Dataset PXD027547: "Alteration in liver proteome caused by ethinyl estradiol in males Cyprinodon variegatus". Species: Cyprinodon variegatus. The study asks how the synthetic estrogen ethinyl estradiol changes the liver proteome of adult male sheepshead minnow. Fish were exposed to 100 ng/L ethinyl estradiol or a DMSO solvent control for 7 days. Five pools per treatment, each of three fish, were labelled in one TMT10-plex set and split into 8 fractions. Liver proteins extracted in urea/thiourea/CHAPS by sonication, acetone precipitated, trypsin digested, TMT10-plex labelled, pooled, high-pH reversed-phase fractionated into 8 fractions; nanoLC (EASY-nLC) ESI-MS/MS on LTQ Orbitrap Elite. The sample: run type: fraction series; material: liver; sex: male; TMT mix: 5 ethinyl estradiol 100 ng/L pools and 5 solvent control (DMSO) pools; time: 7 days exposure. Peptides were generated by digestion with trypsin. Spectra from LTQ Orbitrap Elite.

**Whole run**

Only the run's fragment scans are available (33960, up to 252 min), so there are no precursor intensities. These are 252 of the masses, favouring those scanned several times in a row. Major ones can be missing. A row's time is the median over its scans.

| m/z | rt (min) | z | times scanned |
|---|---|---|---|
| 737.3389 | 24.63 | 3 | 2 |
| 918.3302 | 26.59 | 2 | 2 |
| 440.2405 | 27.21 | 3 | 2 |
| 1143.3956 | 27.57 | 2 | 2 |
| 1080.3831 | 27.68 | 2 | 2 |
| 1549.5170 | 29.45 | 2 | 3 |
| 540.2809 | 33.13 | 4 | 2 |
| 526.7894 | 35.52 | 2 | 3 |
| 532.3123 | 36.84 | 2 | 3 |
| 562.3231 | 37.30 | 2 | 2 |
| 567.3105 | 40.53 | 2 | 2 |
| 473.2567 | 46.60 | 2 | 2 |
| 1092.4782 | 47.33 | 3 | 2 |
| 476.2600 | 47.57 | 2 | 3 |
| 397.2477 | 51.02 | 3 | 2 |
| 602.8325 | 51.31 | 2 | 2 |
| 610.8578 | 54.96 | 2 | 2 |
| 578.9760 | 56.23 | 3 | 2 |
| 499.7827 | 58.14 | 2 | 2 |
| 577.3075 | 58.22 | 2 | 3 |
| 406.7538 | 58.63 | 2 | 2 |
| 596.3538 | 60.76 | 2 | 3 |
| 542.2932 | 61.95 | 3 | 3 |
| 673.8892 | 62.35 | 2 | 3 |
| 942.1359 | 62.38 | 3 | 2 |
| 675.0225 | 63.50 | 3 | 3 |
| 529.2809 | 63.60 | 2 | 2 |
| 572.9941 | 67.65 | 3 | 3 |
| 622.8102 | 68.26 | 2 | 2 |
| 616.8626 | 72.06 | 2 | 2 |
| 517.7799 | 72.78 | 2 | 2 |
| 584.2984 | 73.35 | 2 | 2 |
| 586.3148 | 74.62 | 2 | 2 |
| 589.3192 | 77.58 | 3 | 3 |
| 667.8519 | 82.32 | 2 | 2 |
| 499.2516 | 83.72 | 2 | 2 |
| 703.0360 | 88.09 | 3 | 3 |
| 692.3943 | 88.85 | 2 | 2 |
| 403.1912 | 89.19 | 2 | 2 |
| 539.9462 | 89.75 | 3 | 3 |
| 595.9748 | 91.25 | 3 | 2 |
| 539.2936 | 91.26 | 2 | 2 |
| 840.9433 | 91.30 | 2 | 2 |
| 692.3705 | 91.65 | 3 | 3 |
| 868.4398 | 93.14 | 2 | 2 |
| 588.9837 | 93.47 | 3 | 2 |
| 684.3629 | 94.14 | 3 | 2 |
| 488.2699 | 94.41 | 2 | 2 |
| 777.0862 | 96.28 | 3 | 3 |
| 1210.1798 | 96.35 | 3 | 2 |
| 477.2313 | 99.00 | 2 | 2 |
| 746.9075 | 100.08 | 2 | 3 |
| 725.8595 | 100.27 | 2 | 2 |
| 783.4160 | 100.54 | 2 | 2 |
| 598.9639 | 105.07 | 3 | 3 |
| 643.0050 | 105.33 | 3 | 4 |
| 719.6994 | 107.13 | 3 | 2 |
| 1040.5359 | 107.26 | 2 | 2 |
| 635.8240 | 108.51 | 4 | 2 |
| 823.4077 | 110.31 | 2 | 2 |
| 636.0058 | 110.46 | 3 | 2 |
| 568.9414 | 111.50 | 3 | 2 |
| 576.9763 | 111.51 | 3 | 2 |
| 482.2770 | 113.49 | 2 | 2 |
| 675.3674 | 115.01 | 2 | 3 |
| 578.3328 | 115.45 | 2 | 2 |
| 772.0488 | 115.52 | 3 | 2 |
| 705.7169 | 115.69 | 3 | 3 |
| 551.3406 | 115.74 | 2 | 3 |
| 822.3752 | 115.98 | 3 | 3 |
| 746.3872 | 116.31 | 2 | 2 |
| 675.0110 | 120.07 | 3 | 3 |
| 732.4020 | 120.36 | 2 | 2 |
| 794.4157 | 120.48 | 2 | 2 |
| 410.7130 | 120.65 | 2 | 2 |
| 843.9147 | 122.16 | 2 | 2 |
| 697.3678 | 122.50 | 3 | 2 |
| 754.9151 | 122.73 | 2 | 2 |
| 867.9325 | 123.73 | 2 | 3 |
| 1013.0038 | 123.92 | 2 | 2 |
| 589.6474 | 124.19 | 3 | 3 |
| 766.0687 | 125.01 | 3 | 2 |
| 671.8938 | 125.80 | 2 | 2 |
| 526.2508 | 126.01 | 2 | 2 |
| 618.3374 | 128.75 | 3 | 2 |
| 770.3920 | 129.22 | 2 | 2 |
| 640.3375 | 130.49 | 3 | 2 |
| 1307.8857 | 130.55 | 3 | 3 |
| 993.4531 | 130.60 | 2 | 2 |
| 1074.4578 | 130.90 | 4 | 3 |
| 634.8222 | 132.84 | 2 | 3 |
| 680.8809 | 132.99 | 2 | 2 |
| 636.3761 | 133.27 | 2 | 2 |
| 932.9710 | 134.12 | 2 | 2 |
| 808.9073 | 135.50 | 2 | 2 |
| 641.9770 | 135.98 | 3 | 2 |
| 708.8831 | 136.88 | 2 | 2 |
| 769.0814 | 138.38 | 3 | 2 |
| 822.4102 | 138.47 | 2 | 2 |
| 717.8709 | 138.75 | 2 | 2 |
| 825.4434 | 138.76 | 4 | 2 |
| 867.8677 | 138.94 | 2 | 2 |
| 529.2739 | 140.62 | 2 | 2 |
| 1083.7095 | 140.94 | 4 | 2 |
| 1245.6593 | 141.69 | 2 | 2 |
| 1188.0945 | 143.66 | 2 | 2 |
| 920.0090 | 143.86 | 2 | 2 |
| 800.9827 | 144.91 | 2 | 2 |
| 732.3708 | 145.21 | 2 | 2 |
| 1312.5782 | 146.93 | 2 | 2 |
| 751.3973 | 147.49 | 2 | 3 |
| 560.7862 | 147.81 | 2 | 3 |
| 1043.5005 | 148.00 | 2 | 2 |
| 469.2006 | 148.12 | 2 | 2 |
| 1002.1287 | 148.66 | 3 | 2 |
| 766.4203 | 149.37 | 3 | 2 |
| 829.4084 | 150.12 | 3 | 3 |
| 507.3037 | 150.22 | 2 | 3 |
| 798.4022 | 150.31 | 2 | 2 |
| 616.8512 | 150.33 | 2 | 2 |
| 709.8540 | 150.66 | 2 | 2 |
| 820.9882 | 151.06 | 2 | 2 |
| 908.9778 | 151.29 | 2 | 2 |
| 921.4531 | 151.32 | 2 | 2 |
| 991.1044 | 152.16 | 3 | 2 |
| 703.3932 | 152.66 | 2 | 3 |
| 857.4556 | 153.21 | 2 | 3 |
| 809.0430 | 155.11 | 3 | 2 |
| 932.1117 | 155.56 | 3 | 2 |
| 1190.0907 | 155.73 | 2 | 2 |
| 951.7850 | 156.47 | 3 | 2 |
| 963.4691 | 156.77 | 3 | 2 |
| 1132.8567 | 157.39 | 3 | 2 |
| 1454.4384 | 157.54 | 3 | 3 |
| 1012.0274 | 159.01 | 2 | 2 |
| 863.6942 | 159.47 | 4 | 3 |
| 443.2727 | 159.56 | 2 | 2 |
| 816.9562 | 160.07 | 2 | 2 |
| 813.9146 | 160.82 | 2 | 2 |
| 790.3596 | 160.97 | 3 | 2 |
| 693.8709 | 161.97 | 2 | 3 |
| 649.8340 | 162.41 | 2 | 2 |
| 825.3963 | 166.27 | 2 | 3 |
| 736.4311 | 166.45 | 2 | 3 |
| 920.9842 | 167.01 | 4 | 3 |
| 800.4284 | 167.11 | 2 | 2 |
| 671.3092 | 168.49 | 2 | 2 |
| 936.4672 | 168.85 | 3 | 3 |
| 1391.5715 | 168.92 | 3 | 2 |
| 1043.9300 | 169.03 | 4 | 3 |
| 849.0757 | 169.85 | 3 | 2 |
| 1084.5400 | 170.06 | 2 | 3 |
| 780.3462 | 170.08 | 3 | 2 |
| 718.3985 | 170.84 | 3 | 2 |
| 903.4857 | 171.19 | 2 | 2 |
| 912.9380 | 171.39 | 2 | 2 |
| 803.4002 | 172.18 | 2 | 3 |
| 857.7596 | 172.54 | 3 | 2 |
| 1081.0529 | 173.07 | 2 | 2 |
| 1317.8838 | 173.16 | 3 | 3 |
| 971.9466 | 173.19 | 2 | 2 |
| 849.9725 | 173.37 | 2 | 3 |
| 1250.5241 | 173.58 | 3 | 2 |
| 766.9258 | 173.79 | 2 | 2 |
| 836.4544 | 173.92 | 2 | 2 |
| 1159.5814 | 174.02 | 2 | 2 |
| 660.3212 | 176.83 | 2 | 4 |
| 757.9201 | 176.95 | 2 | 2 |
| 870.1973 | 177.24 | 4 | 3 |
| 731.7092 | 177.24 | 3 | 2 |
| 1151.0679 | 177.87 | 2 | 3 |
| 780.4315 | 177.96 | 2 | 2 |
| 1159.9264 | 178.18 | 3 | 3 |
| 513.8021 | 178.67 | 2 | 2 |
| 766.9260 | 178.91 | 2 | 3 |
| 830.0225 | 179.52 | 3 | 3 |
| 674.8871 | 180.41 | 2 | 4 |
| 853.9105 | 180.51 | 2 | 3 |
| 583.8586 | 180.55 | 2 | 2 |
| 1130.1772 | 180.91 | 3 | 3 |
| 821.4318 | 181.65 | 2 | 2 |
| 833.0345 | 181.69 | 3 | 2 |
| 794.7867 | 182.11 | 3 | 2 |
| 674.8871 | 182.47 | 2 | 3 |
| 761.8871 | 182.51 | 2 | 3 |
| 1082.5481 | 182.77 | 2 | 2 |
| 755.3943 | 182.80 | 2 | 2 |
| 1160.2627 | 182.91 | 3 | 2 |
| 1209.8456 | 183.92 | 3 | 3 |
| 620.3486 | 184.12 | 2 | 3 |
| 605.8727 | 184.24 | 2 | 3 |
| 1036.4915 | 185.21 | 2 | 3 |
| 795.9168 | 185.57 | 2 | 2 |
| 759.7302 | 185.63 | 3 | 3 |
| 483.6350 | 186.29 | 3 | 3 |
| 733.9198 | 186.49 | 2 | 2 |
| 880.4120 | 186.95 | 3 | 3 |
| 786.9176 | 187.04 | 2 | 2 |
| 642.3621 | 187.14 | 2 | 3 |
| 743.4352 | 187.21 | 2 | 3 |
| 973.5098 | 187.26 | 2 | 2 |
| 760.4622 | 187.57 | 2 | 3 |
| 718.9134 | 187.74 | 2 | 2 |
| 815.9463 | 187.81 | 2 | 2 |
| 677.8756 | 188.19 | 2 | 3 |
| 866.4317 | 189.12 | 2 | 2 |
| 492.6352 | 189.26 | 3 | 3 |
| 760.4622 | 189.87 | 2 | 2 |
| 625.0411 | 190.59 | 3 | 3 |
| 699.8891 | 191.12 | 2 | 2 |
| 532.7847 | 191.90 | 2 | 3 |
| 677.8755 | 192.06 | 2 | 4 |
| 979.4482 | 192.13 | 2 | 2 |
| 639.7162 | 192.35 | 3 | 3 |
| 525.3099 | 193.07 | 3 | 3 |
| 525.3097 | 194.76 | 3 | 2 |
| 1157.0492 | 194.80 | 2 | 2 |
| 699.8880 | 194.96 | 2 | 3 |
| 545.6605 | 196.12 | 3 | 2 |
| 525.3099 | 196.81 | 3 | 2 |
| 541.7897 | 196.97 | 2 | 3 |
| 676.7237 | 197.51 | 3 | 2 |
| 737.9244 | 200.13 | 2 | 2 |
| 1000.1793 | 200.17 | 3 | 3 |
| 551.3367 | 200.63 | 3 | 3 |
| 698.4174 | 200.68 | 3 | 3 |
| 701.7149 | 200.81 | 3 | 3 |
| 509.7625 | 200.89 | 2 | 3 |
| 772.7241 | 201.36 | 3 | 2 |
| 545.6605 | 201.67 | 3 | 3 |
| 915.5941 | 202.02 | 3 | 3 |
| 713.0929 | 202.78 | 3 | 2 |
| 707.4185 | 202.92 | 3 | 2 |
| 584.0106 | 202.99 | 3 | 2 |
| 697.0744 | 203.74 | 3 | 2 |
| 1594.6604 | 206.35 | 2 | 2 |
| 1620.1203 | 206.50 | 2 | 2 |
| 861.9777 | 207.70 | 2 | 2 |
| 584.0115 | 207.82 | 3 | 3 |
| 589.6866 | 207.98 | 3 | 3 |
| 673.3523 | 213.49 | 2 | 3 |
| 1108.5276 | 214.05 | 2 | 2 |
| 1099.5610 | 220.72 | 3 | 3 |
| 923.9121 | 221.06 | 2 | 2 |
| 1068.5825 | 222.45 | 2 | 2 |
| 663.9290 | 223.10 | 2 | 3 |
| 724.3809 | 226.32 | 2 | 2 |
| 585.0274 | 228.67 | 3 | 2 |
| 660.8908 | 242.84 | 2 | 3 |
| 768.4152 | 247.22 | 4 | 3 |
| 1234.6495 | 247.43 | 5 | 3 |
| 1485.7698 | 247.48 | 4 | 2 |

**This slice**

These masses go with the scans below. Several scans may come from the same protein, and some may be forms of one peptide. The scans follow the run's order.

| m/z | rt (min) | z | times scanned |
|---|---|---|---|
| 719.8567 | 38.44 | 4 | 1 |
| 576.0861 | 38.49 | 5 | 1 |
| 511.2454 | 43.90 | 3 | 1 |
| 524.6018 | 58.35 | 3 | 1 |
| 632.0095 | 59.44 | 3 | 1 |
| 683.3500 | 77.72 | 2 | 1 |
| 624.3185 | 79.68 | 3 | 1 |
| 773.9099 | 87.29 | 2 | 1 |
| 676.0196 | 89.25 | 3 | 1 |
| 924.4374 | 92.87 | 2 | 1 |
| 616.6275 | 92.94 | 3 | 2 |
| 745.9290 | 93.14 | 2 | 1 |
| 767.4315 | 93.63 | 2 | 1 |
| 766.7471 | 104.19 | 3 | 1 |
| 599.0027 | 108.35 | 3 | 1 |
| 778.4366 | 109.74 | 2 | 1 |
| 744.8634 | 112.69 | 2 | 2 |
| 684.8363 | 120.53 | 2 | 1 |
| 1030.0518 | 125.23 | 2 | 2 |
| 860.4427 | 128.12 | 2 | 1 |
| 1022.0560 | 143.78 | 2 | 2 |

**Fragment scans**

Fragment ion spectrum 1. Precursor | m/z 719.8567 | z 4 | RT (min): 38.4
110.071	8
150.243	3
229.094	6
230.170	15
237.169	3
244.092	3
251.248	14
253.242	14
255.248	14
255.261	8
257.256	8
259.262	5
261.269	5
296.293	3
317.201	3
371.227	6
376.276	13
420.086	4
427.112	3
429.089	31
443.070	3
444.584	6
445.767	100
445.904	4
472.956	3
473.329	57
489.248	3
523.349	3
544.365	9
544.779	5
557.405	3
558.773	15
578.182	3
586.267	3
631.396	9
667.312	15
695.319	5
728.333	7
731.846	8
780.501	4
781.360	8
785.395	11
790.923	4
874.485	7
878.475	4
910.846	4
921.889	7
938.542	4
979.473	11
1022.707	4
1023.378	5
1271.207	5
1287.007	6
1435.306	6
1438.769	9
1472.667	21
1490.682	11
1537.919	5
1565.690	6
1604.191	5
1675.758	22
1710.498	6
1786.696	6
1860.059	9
Top candidate: (+229.16)-SHTTEHGHTDGTANNNVDQSAPK(+229.16)
Assignment confidence: secure
From: N-myc downstream regulated 1a (A0A3Q2E1Z3)
Assigned peaks:
110.071	immonium H
230.170	whole tag
237.169	y2++
317.201	b1+
371.227	y5-H2O++
376.276	y1+
473.329	y2+
544.365	y3+
558.773	b8++
631.396	y4+
695.319	b11++
781.360	b13++
785.395	b5+
874.485	y6+
979.473	b7+
1472.667	b12-H2O+
1490.682	b12+
1675.758	b14+

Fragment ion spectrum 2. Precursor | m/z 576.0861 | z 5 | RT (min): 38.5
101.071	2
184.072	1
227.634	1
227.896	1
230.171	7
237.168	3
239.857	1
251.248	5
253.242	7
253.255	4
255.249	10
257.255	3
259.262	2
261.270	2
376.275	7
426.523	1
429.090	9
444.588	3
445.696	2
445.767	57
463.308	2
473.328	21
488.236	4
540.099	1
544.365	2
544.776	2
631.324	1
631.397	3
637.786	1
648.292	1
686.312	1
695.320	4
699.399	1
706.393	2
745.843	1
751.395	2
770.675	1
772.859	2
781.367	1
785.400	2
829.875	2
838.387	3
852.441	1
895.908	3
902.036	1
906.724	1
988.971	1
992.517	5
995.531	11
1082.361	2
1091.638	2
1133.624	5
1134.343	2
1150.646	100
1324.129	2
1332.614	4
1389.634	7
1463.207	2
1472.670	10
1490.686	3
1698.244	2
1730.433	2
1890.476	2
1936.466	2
Same neutral mass as scan 1, in a different charge state and at about the same time. The peaks in common include scan 1's b11++, b12+, b13++, y1+, y2+, y2++, y3+ and y4+.
Top candidate: (+229.16)-SHTTEHGHTDGTANNNVDQSAPK(+229.16)
Assignment confidence: secure
From: N-myc downstream regulated 1a (A0A3Q2E1Z3)
Assigned peaks:
101.071	immonium Q
227.634	b2++
230.171	whole tag
237.168	y2++
376.275	y1+
473.328	y2+
544.365	y3+
631.397	y4+
686.312	b11-H2O++
695.320	b11++
745.843	b12++
781.367	b13++
785.400	b5+
829.875	b14-NH3++
838.387	b14++
1332.614	b10+
1389.634	b11+
1472.670	b12-H2O+
1490.686	b12+

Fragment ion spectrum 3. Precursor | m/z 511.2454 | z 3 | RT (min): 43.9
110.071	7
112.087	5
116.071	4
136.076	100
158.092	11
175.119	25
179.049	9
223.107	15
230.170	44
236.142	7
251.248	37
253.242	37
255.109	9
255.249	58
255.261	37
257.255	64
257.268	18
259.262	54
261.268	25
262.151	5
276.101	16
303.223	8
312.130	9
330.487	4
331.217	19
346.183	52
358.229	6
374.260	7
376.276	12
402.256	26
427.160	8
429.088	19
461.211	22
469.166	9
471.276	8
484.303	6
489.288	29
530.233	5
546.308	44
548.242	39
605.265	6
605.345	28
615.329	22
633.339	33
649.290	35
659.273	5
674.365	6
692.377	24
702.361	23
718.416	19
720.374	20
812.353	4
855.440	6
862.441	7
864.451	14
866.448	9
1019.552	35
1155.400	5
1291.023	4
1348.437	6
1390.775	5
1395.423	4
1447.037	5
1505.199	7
Top candidate: (+229.16)-TASGSSYTSDGNR
Assignment confidence: secure
From: N-myc downstream regulated 1a (A0A3Q2E1Z3)
Assigned peaks:
112.087	immonium R-NH3
136.076	immonium Y
158.092	y1-NH3+
175.119	y1+
230.170	whole tag
303.223	a1+
331.217	b1+
346.183	y3+
374.260	a2+
402.256	b2+
461.211	y4+
471.276	b3-H2O+
489.288	b3+
530.233	y5-H2O+
546.308	b4+
548.242	y5+
605.345	a5+
615.329	b5-H2O+
633.339	b5+
649.290	y6+
692.377	a6+
702.361	b6-H2O+
720.374	b6+
812.353	y7+

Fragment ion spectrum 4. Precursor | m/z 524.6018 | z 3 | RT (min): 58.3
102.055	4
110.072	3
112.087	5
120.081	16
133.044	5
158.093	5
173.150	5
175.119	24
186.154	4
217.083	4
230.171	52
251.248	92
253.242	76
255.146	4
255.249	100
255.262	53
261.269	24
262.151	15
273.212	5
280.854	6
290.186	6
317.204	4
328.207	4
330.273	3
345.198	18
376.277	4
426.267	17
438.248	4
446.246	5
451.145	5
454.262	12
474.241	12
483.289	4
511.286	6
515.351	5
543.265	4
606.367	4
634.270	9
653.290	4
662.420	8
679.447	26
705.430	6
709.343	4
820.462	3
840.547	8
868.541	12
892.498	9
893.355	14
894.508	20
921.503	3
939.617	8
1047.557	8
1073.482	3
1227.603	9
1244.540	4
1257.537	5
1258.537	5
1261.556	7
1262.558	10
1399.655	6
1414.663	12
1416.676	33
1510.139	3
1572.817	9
Top candidate: (+229.16)-DEC(+57.02)SGDFK(+229.16)R
Assignment confidence: favoured
From: Annexin (A0A3Q2CQ09), if the peptide is right
Assigned peaks:
102.055	immonium E
112.087	immonium R-NH3
120.081	immonium F
133.044	immonium C(cam)
158.093	y1-NH3+
175.119	y1+
230.171	whole tag
317.204	a1+
345.198	b1+
446.246	a2+
474.241	b2+
515.351	y2-NH3+
634.270	b3+
662.420	y3-NH3+
679.447	y3+
893.355	b6+
921.503	y6-NH3+
1227.603	y8+

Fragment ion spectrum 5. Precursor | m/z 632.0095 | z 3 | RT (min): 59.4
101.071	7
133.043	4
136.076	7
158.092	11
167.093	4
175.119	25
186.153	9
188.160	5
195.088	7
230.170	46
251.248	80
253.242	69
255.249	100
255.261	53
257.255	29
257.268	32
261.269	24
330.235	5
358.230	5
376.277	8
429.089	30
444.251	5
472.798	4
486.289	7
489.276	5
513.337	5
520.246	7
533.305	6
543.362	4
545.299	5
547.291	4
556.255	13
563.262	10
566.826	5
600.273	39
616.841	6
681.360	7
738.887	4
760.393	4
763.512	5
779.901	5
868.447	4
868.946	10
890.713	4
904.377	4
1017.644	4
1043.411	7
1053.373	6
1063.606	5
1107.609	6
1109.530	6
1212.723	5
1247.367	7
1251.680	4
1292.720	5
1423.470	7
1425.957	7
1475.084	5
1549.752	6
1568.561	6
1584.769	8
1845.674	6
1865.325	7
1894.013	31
Top candidate: (+229.16)-QQK(+229.16)EEMETGTVR
Assignment confidence: favoured
From: Sorting nexin 4 (A0A3Q2G300), if the peptide is right
Assigned peaks:
101.071	immonium Q
158.092	y1-NH3+
175.119	y1+
230.170	whole tag
330.235	a1+
358.230	b1+
486.289	b2+
533.305	y5+
616.841	b6++
681.360	b7++
760.393	b9++
1894.013	p+

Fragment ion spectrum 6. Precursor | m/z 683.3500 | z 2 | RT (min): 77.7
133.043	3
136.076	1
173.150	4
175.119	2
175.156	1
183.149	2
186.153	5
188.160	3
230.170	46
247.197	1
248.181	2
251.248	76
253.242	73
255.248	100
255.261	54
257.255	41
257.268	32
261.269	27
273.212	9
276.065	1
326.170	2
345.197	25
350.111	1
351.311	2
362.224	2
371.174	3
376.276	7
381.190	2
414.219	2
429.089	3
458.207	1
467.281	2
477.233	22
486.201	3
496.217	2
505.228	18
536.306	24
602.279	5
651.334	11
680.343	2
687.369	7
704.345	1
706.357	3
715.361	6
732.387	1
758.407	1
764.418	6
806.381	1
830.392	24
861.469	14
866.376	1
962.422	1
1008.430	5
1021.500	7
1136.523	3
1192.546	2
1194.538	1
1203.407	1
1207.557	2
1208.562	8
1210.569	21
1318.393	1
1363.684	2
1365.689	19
Top candidate: (+229.16)-DC(+57.02)PLDC(+57.02)K(+229.16)
Assignment confidence: secure
From: Serine/arginine-rich splicing factor 3 (A0A3Q2FG79)
Assigned peaks:
133.043	immonium C(cam)
230.170	whole tag
326.170	internal-PLD
345.197	b1+
371.174	internal-C(+57.02)PL
376.276	y1+
477.233	a2+
486.201	internal-C(+57.02)PLD
505.228	b2+
536.306	y2+
602.279	b3+
651.334	y3+
687.369	a4+
715.361	b4+
764.418	y4+
830.392	b5+
861.469	y5+
1021.500	y6+
1365.689	p+

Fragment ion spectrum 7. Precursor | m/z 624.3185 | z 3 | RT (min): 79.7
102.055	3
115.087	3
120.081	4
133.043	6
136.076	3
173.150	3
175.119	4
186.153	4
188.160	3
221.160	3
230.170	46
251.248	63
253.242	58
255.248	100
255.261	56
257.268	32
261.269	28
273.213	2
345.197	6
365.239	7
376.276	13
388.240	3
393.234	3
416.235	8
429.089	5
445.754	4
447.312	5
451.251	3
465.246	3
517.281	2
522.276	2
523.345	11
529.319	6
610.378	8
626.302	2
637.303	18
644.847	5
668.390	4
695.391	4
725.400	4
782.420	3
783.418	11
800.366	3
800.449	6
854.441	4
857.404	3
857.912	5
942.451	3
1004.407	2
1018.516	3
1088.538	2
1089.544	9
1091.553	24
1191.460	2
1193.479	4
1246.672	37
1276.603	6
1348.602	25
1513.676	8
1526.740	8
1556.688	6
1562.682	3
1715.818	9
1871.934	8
Top candidate: (+229.16)-DAIRDEC(+57.02)SGDFK(+229.16)
Assignment confidence: secure
From: Annexin (A0A3Q2CQ09)
Assigned peaks:
102.055	immonium E
120.081	immonium F
133.043	immonium C(cam)
230.170	whole tag
345.197	b1+
376.276	y1+
388.240	a2+
416.235	b2+
465.246	b6++
523.345	y2+
529.319	b3+
668.390	b4-NH3+
695.391	y4+
782.420	y5+
783.418	b5-NH3+
800.449	b5+
942.451	y6+
1348.602	b10+
1526.740	y11+

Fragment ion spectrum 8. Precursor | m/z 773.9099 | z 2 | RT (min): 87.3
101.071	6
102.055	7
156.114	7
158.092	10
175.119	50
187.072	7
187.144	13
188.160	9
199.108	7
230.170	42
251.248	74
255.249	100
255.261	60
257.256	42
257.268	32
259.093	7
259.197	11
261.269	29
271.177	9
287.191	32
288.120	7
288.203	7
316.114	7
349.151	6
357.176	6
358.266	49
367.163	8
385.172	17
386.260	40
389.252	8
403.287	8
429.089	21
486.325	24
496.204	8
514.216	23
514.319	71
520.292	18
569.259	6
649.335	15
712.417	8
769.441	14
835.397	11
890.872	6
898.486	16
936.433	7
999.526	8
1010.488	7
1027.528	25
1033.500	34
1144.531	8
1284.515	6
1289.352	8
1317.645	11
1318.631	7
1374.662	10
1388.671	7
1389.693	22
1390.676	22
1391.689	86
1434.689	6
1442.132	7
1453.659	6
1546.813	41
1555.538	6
Top candidate: (+229.16)-GVQPTGEEMTLR
Assignment confidence: secure
From: E1 ubiquitin-activating enzyme (A0A3Q2E156)
Assigned peaks:
101.071	immonium Q
102.055	immonium E
158.092	y1-NH3+
175.119	y1+
230.170	whole tag
259.197	a1+
271.177	y2-NH3+
287.191	b1+
288.120	internal-TGE
288.203	y2+
316.114	internal-GEE
358.266	a2+
385.172	internal-PTGE
386.260	b2+
389.252	y3+
486.325	a3+
514.216	internal-PTGEE
514.319	b3+
520.292	y4+
649.335	y5+
712.417	b5+
769.441	b6+
835.397	y7+
898.486	b7+
999.526	a8+
1010.488	b8-NH3+
1027.528	b8+
1033.500	y9+
1144.531	y10-NH3+
1546.813	p+

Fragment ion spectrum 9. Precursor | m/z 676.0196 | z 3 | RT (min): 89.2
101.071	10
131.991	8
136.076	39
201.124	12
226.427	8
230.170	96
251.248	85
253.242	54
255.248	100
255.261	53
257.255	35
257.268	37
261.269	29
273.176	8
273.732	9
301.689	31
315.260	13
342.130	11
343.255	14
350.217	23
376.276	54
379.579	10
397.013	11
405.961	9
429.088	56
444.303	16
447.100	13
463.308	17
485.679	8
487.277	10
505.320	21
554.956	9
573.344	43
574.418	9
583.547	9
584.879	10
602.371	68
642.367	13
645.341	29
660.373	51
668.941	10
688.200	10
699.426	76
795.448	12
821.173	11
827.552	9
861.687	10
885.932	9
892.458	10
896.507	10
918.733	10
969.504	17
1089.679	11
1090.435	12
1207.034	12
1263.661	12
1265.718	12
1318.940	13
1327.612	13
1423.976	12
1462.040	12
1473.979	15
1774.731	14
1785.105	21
Top candidate: (+229.16)-LTESYSSSQDPPEK(+229.16)
Assignment confidence: secure
From: E1 ubiquitin-activating enzyme (A0A3Q2E156)
Assigned peaks:
101.071	immonium Q
136.076	immonium Y
230.170	whole tag
301.689	y3++
315.260	a1+
343.255	b1+
350.217	y4++
376.276	y1+
444.303	b2+
505.320	y2+
573.344	b3+
602.371	y3+
642.367	b4-H2O+
660.373	b4+
699.426	y4+
892.458	b6-H2O+
1327.612	b10+

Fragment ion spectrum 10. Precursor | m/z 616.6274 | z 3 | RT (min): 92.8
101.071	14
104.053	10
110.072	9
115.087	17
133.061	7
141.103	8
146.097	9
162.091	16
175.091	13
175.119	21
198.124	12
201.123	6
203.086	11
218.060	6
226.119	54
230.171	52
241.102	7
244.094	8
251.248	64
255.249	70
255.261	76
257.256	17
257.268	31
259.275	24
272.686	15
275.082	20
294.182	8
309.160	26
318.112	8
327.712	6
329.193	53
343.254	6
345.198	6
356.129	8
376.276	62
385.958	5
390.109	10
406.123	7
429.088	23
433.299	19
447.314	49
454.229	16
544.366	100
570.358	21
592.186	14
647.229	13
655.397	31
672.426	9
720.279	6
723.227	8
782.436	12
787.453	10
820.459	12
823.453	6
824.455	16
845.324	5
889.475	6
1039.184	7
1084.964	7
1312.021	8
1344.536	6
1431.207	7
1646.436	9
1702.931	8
Top candidate: MADC(+57.02)GGMPQIDQPAK(+229.16)
Assignment confidence: secure
From: N-myc downstream regulated 1a (A0A3Q2E1Z3)
Assigned peaks:
101.071	immonium Q
104.053	immonium M
175.091	a2+
203.086	b2+
230.171	whole tag
272.686	y3++
275.082	internal-C(+57.02)GG
318.112	b3+
376.276	y1+
390.109	internal-DC(+57.02)GG
406.123	internal-C(+57.02)GGM
447.314	y2+
454.229	internal-PQID
544.366	y3+
592.186	b6+
655.397	y4-NH3+
672.426	y4+
723.227	b7+
787.453	y5+

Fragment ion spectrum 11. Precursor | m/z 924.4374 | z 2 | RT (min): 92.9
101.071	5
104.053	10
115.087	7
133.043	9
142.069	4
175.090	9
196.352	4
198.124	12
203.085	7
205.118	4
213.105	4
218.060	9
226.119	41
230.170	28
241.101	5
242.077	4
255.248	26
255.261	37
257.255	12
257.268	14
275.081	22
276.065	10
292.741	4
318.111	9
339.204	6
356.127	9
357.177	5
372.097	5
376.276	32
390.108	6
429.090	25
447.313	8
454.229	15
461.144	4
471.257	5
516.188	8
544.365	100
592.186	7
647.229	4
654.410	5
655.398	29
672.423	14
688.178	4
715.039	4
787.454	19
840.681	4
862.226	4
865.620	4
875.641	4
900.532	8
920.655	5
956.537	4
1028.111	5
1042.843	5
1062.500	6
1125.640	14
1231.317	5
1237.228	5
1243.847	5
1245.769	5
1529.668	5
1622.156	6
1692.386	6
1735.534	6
The same neutral mass as scan 10, in a different charge state and at about the same time. Recurring here: that scan's b2+, b3+, b6+, y1+, y2+, y3+, y4+ and y5+.
Top candidate: MADC(+57.02)GGMPQIDQPAK(+229.16)
Assignment confidence: secure
From: N-myc downstream regulated 1a (A0A3Q2E1Z3)
Assigned peaks:
101.071	immonium Q
104.053	immonium M
133.043	immonium C(cam)
175.090	a2+
203.085	b2+
230.170	whole tag
275.081	internal-C(+57.02)GG
318.111	b3+
339.204	internal-PQI
357.177	internal-QID
376.276	y1+
390.108	internal-DC(+57.02)GG
447.313	y2+
454.229	internal-PQID
544.365	y3+
592.186	b6+
654.410	y4-H2O+
655.398	y4-NH3+
672.423	y4+
787.454	y5+
900.532	y6+
1125.640	y8+

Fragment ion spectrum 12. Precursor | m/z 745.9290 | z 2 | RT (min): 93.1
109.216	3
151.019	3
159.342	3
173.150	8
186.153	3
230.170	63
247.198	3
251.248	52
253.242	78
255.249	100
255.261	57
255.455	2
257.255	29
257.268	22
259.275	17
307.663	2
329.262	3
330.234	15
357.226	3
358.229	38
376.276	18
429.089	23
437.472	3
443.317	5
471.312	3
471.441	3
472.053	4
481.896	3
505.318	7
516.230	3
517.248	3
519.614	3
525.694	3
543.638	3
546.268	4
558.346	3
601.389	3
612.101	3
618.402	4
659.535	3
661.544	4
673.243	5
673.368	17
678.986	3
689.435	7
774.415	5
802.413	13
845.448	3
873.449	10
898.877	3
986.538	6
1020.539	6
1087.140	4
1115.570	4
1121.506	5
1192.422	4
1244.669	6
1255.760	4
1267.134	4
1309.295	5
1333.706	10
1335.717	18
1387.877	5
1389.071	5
Top candidate: (+229.16)-QISDEALEK(+229.16)
Assignment confidence: secure
From: Acetyl-coenzyme A synthetase (A0A3Q2CCA5)
Assigned peaks:
230.170	whole tag
330.234	a1+
358.229	b1+
376.276	y1+
443.317	a2+
471.312	b2+
505.318	y2+
558.346	b3+
618.402	y3+
673.368	b4+
689.435	y4+
774.415	a5+
802.413	b5+
873.449	b6+
986.538	b7+
1020.539	y7+
1115.570	b8+

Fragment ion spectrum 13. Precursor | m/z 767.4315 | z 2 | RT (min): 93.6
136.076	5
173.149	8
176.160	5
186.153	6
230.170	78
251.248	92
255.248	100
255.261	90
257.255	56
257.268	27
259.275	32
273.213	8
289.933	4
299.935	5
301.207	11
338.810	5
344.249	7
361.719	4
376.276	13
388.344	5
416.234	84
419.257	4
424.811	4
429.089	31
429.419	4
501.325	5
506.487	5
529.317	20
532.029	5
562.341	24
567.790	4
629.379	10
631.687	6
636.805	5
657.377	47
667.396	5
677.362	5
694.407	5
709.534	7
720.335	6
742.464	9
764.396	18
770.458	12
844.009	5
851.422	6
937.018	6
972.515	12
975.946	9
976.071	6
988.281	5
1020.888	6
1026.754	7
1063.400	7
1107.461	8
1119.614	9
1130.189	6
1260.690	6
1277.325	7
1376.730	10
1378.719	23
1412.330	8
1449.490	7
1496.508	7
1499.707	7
Top candidate: (+229.16)-ADIQLSDGEK(+229.16)
Assignment confidence: secure
From: Persulfide dioxygenase ETHE1, mitochondrial (ETHE1, A0A3Q2D3Q1)
Assigned peaks:
230.170	whole tag
273.213	a1+
301.207	b1+
376.276	y1+
416.234	b2+
501.325	a3+
529.317	b3+
562.341	y3+
629.379	a4+
657.377	b4+
677.362	y4+
742.464	a5+
764.396	y5+
770.458	b5+
972.515	b7+

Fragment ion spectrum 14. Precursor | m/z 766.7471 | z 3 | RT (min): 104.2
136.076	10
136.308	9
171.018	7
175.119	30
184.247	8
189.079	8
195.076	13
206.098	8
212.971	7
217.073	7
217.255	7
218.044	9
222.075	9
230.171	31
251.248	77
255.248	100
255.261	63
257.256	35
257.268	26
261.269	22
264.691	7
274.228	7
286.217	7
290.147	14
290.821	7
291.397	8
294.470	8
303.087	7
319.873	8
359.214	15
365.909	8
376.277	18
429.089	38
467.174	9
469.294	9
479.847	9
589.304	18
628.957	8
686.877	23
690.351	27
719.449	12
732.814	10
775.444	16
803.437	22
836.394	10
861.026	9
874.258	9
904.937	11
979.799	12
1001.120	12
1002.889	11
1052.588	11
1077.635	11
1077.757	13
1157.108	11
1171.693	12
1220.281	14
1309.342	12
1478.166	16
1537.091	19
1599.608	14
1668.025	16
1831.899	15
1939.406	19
Top candidate: (+229.16)-ETETLQESVLYK(+229.16)EDR
Assignment confidence: probable
From: Palmitoyl-protein thioesterase 1 (A0A3Q2EBQ6)
Assigned peaks:
136.076	immonium Y
175.119	y1+
230.171	whole tag
290.147	y2+
359.214	b1+
589.304	b3+
690.351	b4+
775.444	a5+
803.437	b5+
1052.588	y6+

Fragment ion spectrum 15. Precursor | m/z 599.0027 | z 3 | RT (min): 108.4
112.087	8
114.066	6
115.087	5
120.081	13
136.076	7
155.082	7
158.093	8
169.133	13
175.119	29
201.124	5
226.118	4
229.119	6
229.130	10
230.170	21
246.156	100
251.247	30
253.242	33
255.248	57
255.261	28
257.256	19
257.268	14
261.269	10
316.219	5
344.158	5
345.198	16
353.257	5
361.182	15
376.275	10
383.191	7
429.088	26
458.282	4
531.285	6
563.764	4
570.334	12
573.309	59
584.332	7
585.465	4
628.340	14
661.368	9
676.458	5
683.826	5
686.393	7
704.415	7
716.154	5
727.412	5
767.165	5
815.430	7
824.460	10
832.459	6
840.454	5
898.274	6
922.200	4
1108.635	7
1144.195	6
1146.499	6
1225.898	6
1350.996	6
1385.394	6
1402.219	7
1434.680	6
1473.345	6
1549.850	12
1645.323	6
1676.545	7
Top candidate: (+229.16)-DLDIERPVPGIN(+0.98)AR
Assignment confidence: secure
From: N-myc downstream regulated 1a (A0A3Q2E1Z3)
Assigned peaks:
112.087	immonium R-NH3
155.082	internal-PG
158.093	y1-NH3+
175.119	y1+
201.124	internal-LD-CO
229.119	internal-LD
229.130	y2-NH3+
230.170	whole tag
246.156	y2+
344.158	y3-NH3+
345.198	b1+
361.182	y3+
383.191	internal-PGIN(+0.98)
458.282	b2+
531.285	y5+
573.309	b3+
584.332	b8++
628.340	y6+
661.368	b10++
686.393	b4+
727.412	y7+
815.430	b5+
824.460	y8+
1549.850	b12+

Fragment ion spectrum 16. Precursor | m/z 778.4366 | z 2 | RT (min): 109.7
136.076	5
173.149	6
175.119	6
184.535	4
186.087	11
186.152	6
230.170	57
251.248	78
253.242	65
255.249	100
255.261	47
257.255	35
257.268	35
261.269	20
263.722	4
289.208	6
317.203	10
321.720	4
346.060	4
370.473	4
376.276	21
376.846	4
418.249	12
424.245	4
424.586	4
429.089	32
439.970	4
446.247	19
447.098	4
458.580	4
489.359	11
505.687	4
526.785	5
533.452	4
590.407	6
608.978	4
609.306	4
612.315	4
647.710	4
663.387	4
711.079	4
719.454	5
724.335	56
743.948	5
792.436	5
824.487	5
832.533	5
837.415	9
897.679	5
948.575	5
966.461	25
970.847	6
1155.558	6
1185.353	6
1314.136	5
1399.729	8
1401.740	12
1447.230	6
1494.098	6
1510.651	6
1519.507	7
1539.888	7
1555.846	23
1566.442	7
Top candidate: (+229.16)-SEYDLETIK(+229.16)
Assignment confidence: secure
From: Annexin (A0A3Q2CQ09)
Assigned peaks:
136.076	immonium Y
230.170	whole tag
289.208	a1+
317.203	b1+
376.276	y1+
418.249	a2+
446.247	b2+
489.359	y2+
590.407	y3+
609.306	b3+
719.454	y4+
724.335	b4+
832.533	y5+
837.415	b5+
966.461	b6+

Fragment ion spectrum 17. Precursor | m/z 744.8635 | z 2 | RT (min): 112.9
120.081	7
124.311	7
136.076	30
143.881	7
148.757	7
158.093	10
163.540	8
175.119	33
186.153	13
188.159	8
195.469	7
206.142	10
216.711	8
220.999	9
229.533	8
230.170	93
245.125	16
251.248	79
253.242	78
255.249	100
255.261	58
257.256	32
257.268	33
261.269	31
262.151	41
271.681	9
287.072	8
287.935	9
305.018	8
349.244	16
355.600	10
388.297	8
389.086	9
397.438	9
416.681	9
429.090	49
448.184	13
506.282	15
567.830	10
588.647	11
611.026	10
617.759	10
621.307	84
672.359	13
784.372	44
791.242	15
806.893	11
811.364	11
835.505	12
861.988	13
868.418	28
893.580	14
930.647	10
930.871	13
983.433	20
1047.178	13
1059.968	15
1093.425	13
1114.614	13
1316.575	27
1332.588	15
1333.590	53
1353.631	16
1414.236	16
Top candidate: (+229.16)-FEDYLNSESR
Assignment confidence: secure
From: Septin (A0A3Q2E5Y3)
Assigned peaks:
120.081	immonium F
136.076	immonium Y
158.093	y1-NH3+
175.119	y1+
230.170	whole tag
245.125	y2-NH3+
262.151	y2+
349.244	a1+
506.282	b2+
621.307	b3+
784.372	b4+
868.418	y7+

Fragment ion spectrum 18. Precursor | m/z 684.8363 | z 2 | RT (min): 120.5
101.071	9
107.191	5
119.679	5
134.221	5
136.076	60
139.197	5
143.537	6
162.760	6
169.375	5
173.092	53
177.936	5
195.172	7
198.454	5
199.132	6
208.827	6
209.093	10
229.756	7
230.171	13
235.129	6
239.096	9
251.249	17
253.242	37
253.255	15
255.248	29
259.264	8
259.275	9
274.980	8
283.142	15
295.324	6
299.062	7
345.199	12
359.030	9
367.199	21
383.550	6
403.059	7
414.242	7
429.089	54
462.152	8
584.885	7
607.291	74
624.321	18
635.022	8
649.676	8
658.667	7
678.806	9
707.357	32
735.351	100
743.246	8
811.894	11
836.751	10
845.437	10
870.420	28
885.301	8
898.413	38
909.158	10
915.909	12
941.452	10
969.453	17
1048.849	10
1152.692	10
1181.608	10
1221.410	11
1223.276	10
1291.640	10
Top candidate: (+229.16)-DFDQYAVQPG
Assignment confidence: secure
From: Hydroxysteroid dehydrogenase-like protein 2 (A0A3Q2CZ52)
Assigned peaks:
101.071	immonium Q
136.076	immonium Y
173.092	y2+
230.171	whole tag
283.142	y3-H2O+
345.199	b1+
607.291	b3+
707.357	a4+
735.351	b4+
870.420	a5+
898.413	b5+
941.452	a6+
969.453	b6+

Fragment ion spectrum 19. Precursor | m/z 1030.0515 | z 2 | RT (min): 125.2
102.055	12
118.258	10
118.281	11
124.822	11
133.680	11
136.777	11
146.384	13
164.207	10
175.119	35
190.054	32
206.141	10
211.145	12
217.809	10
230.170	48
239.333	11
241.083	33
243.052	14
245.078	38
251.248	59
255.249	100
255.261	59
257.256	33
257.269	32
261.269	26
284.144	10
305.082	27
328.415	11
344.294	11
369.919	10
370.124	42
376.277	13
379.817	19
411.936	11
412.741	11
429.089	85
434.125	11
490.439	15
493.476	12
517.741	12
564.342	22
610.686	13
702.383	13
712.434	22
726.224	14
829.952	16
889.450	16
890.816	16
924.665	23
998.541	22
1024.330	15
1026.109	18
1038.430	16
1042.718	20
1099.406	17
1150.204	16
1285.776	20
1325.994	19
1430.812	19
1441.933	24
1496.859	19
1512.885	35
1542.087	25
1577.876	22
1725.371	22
Top candidate: (+42.01)-M(+15.99)DEIQVESK(+229.16)PLLVDR
Assignment confidence: probable
From: N-myc downstream regulated 1a (A0A3Q2E1Z3)
Assigned peaks:
102.055	immonium E
175.119	y1+
190.054	b1+
230.170	whole tag
241.083	b2-CH4SO+
305.082	b2+
370.124	b3-CH4SO+
434.125	b3+
712.434	y6+
1285.776	y9+

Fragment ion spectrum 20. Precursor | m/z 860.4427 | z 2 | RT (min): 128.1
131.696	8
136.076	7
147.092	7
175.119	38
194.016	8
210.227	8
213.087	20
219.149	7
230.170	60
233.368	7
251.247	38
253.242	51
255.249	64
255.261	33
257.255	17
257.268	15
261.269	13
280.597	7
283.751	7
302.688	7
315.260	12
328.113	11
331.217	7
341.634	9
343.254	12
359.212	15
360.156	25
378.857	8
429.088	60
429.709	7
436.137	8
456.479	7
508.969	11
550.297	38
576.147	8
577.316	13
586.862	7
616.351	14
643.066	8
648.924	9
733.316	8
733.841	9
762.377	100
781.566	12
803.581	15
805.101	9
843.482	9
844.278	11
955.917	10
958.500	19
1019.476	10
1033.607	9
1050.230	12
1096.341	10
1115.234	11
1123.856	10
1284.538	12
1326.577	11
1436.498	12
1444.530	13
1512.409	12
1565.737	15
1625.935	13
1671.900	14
Top candidate: (+229.16)-LSADNLDPDFVER
Assignment confidence: secure
From: Sorting nexin 4 (A0A3Q2G300)
Assigned peaks:
175.119	y1+
230.170	whole tag
315.260	a1+
328.113	internal-DPD
343.254	b1+
360.156	internal-PDF
550.297	y4+
616.351	b4+
762.377	y6+
843.482	b6+
958.500	b7+

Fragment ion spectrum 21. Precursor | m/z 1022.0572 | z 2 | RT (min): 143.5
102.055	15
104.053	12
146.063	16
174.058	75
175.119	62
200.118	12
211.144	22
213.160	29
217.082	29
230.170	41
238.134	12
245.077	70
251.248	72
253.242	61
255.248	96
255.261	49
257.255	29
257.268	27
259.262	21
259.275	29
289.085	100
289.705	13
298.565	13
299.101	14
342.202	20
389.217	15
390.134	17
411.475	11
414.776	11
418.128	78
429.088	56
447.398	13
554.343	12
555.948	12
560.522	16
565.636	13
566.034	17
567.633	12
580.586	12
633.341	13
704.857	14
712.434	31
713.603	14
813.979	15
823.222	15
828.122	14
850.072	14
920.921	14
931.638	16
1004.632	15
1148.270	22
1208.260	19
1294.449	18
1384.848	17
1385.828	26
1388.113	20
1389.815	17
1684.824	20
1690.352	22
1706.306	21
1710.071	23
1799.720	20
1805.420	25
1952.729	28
Compared with scan 19, the neutral mass is about 15.99 Da lighter. Shared peaks include that scan's y1+ and y6+. Shifted by that mass: that scan's b2+ to 289.085, b3+ to 418.128.
Top candidate: (+42.01)-MDEIQVESK(+229.16)PLLVDR
Assignment confidence: secure
From: N-myc downstream regulated 1a (A0A3Q2E1Z3)
Assigned peaks:
102.055	immonium E
104.053	immonium M
146.063	a1+
174.058	b1+
175.119	y1+
230.170	whole tag
289.085	b2+
389.217	y3+
390.134	a3+
418.128	b3+
712.434	y6+
1384.848	y10+

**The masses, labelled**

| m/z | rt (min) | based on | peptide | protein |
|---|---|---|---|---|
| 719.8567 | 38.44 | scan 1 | (+229.16)-SHTTEHGHTDGTANNNVDQSAPK(+229.16) | N-myc downstream regulated 1a (A0A3Q2E1Z3) |
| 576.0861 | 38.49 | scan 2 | (+229.16)-SHTTEHGHTDGTANNNVDQSAPK(+229.16) | N-myc downstream regulated 1a (A0A3Q2E1Z3) |
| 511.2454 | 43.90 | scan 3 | (+229.16)-TASGSSYTSDGNR | N-myc downstream regulated 1a (A0A3Q2E1Z3) |
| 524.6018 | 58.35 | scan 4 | (+229.16)-DEC(+57.02)SGDFK(+229.16)R (uncertain) | Annexin (A0A3Q2CQ09), if the peptide is right |
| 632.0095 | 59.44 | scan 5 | (+229.16)-QQK(+229.16)EEMETGTVR (uncertain) | Sorting nexin 4 (A0A3Q2G300), if the peptide is right |
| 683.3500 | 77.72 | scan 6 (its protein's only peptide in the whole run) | (+229.16)-DC(+57.02)PLDC(+57.02)K(+229.16) | Serine/arginine-rich splicing factor 3 (A0A3Q2FG79) (rests on one peptide) |
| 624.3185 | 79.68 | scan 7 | (+229.16)-DAIRDEC(+57.02)SGDFK(+229.16) | Annexin (A0A3Q2CQ09) |
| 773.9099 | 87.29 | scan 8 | (+229.16)-GVQPTGEEMTLR | E1 ubiquitin-activating enzyme (A0A3Q2E156) |
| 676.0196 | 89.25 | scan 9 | (+229.16)-LTESYSSSQDPPEK(+229.16) | E1 ubiquitin-activating enzyme (A0A3Q2E156) |
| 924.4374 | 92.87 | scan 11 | MADC(+57.02)GGMPQIDQPAK(+229.16) | N-myc downstream regulated 1a (A0A3Q2E1Z3) |
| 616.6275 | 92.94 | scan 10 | MADC(+57.02)GGMPQIDQPAK(+229.16) | N-myc downstream regulated 1a (A0A3Q2E1Z3) |
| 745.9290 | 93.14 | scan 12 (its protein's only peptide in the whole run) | (+229.16)-QISDEALEK(+229.16) | Acetyl-coenzyme A synthetase (A0A3Q2CCA5) (rests on one peptide) |
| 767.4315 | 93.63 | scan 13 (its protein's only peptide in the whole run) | (+229.16)-ADIQLSDGEK(+229.16) | ETHE1 (rests on one peptide) |
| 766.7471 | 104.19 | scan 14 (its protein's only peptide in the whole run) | (+229.16)-ETETLQESVLYK(+229.16)EDR | Palmitoyl-protein thioesterase 1 (A0A3Q2EBQ6) (rests on one peptide) |
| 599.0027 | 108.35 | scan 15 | (+229.16)-DLDIERPVPGIN(+0.98)AR | N-myc downstream regulated 1a (A0A3Q2E1Z3) |
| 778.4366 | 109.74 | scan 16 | (+229.16)-SEYDLETIK(+229.16) | Annexin (A0A3Q2CQ09) |
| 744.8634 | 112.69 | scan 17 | (+229.16)-FEDYLNSESR | Septin (A0A3Q2E5Y3) |
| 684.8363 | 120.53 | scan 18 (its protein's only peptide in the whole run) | (+229.16)-DFDQYAVQPG | Hydroxysteroid dehydrogenase-like protein 2 (A0A3Q2CZ52) (rests on one peptide) |
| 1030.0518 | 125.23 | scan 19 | (+42.01)-M(+15.99)DEIQVESK(+229.16)PLLVDR | N-myc downstream regulated 1a (A0A3Q2E1Z3) |
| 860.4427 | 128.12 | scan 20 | (+229.16)-LSADNLDPDFVER | Sorting nexin 4 (A0A3Q2G300) |
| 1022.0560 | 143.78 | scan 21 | (+42.01)-MDEIQVESK(+229.16)PLLVDR | N-myc downstream regulated 1a (A0A3Q2E1Z3) |

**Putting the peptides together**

- Scans 1, 2, 3, 10, 11, 15, 19 and 21: 5 peptides of N-myc downstream regulated 1a (A0A3Q2E1Z3). These scans cover residues 1-15, 233-246, 283-297, 325-337 and 360-382 of its 388 residues.
- Scans 7 and 16: 2 peptides of Annexin (A0A3Q2CQ09). These scans cover residues 276-284 and 297-308 of its 316 residues. Scan 4 may belong here too.
- Scans 8 and 9: 2 peptides of E1 ubiquitin-activating enzyme (A0A3Q2E156). These scans cover residues 614-627 and 961-972 of its 1057 residues.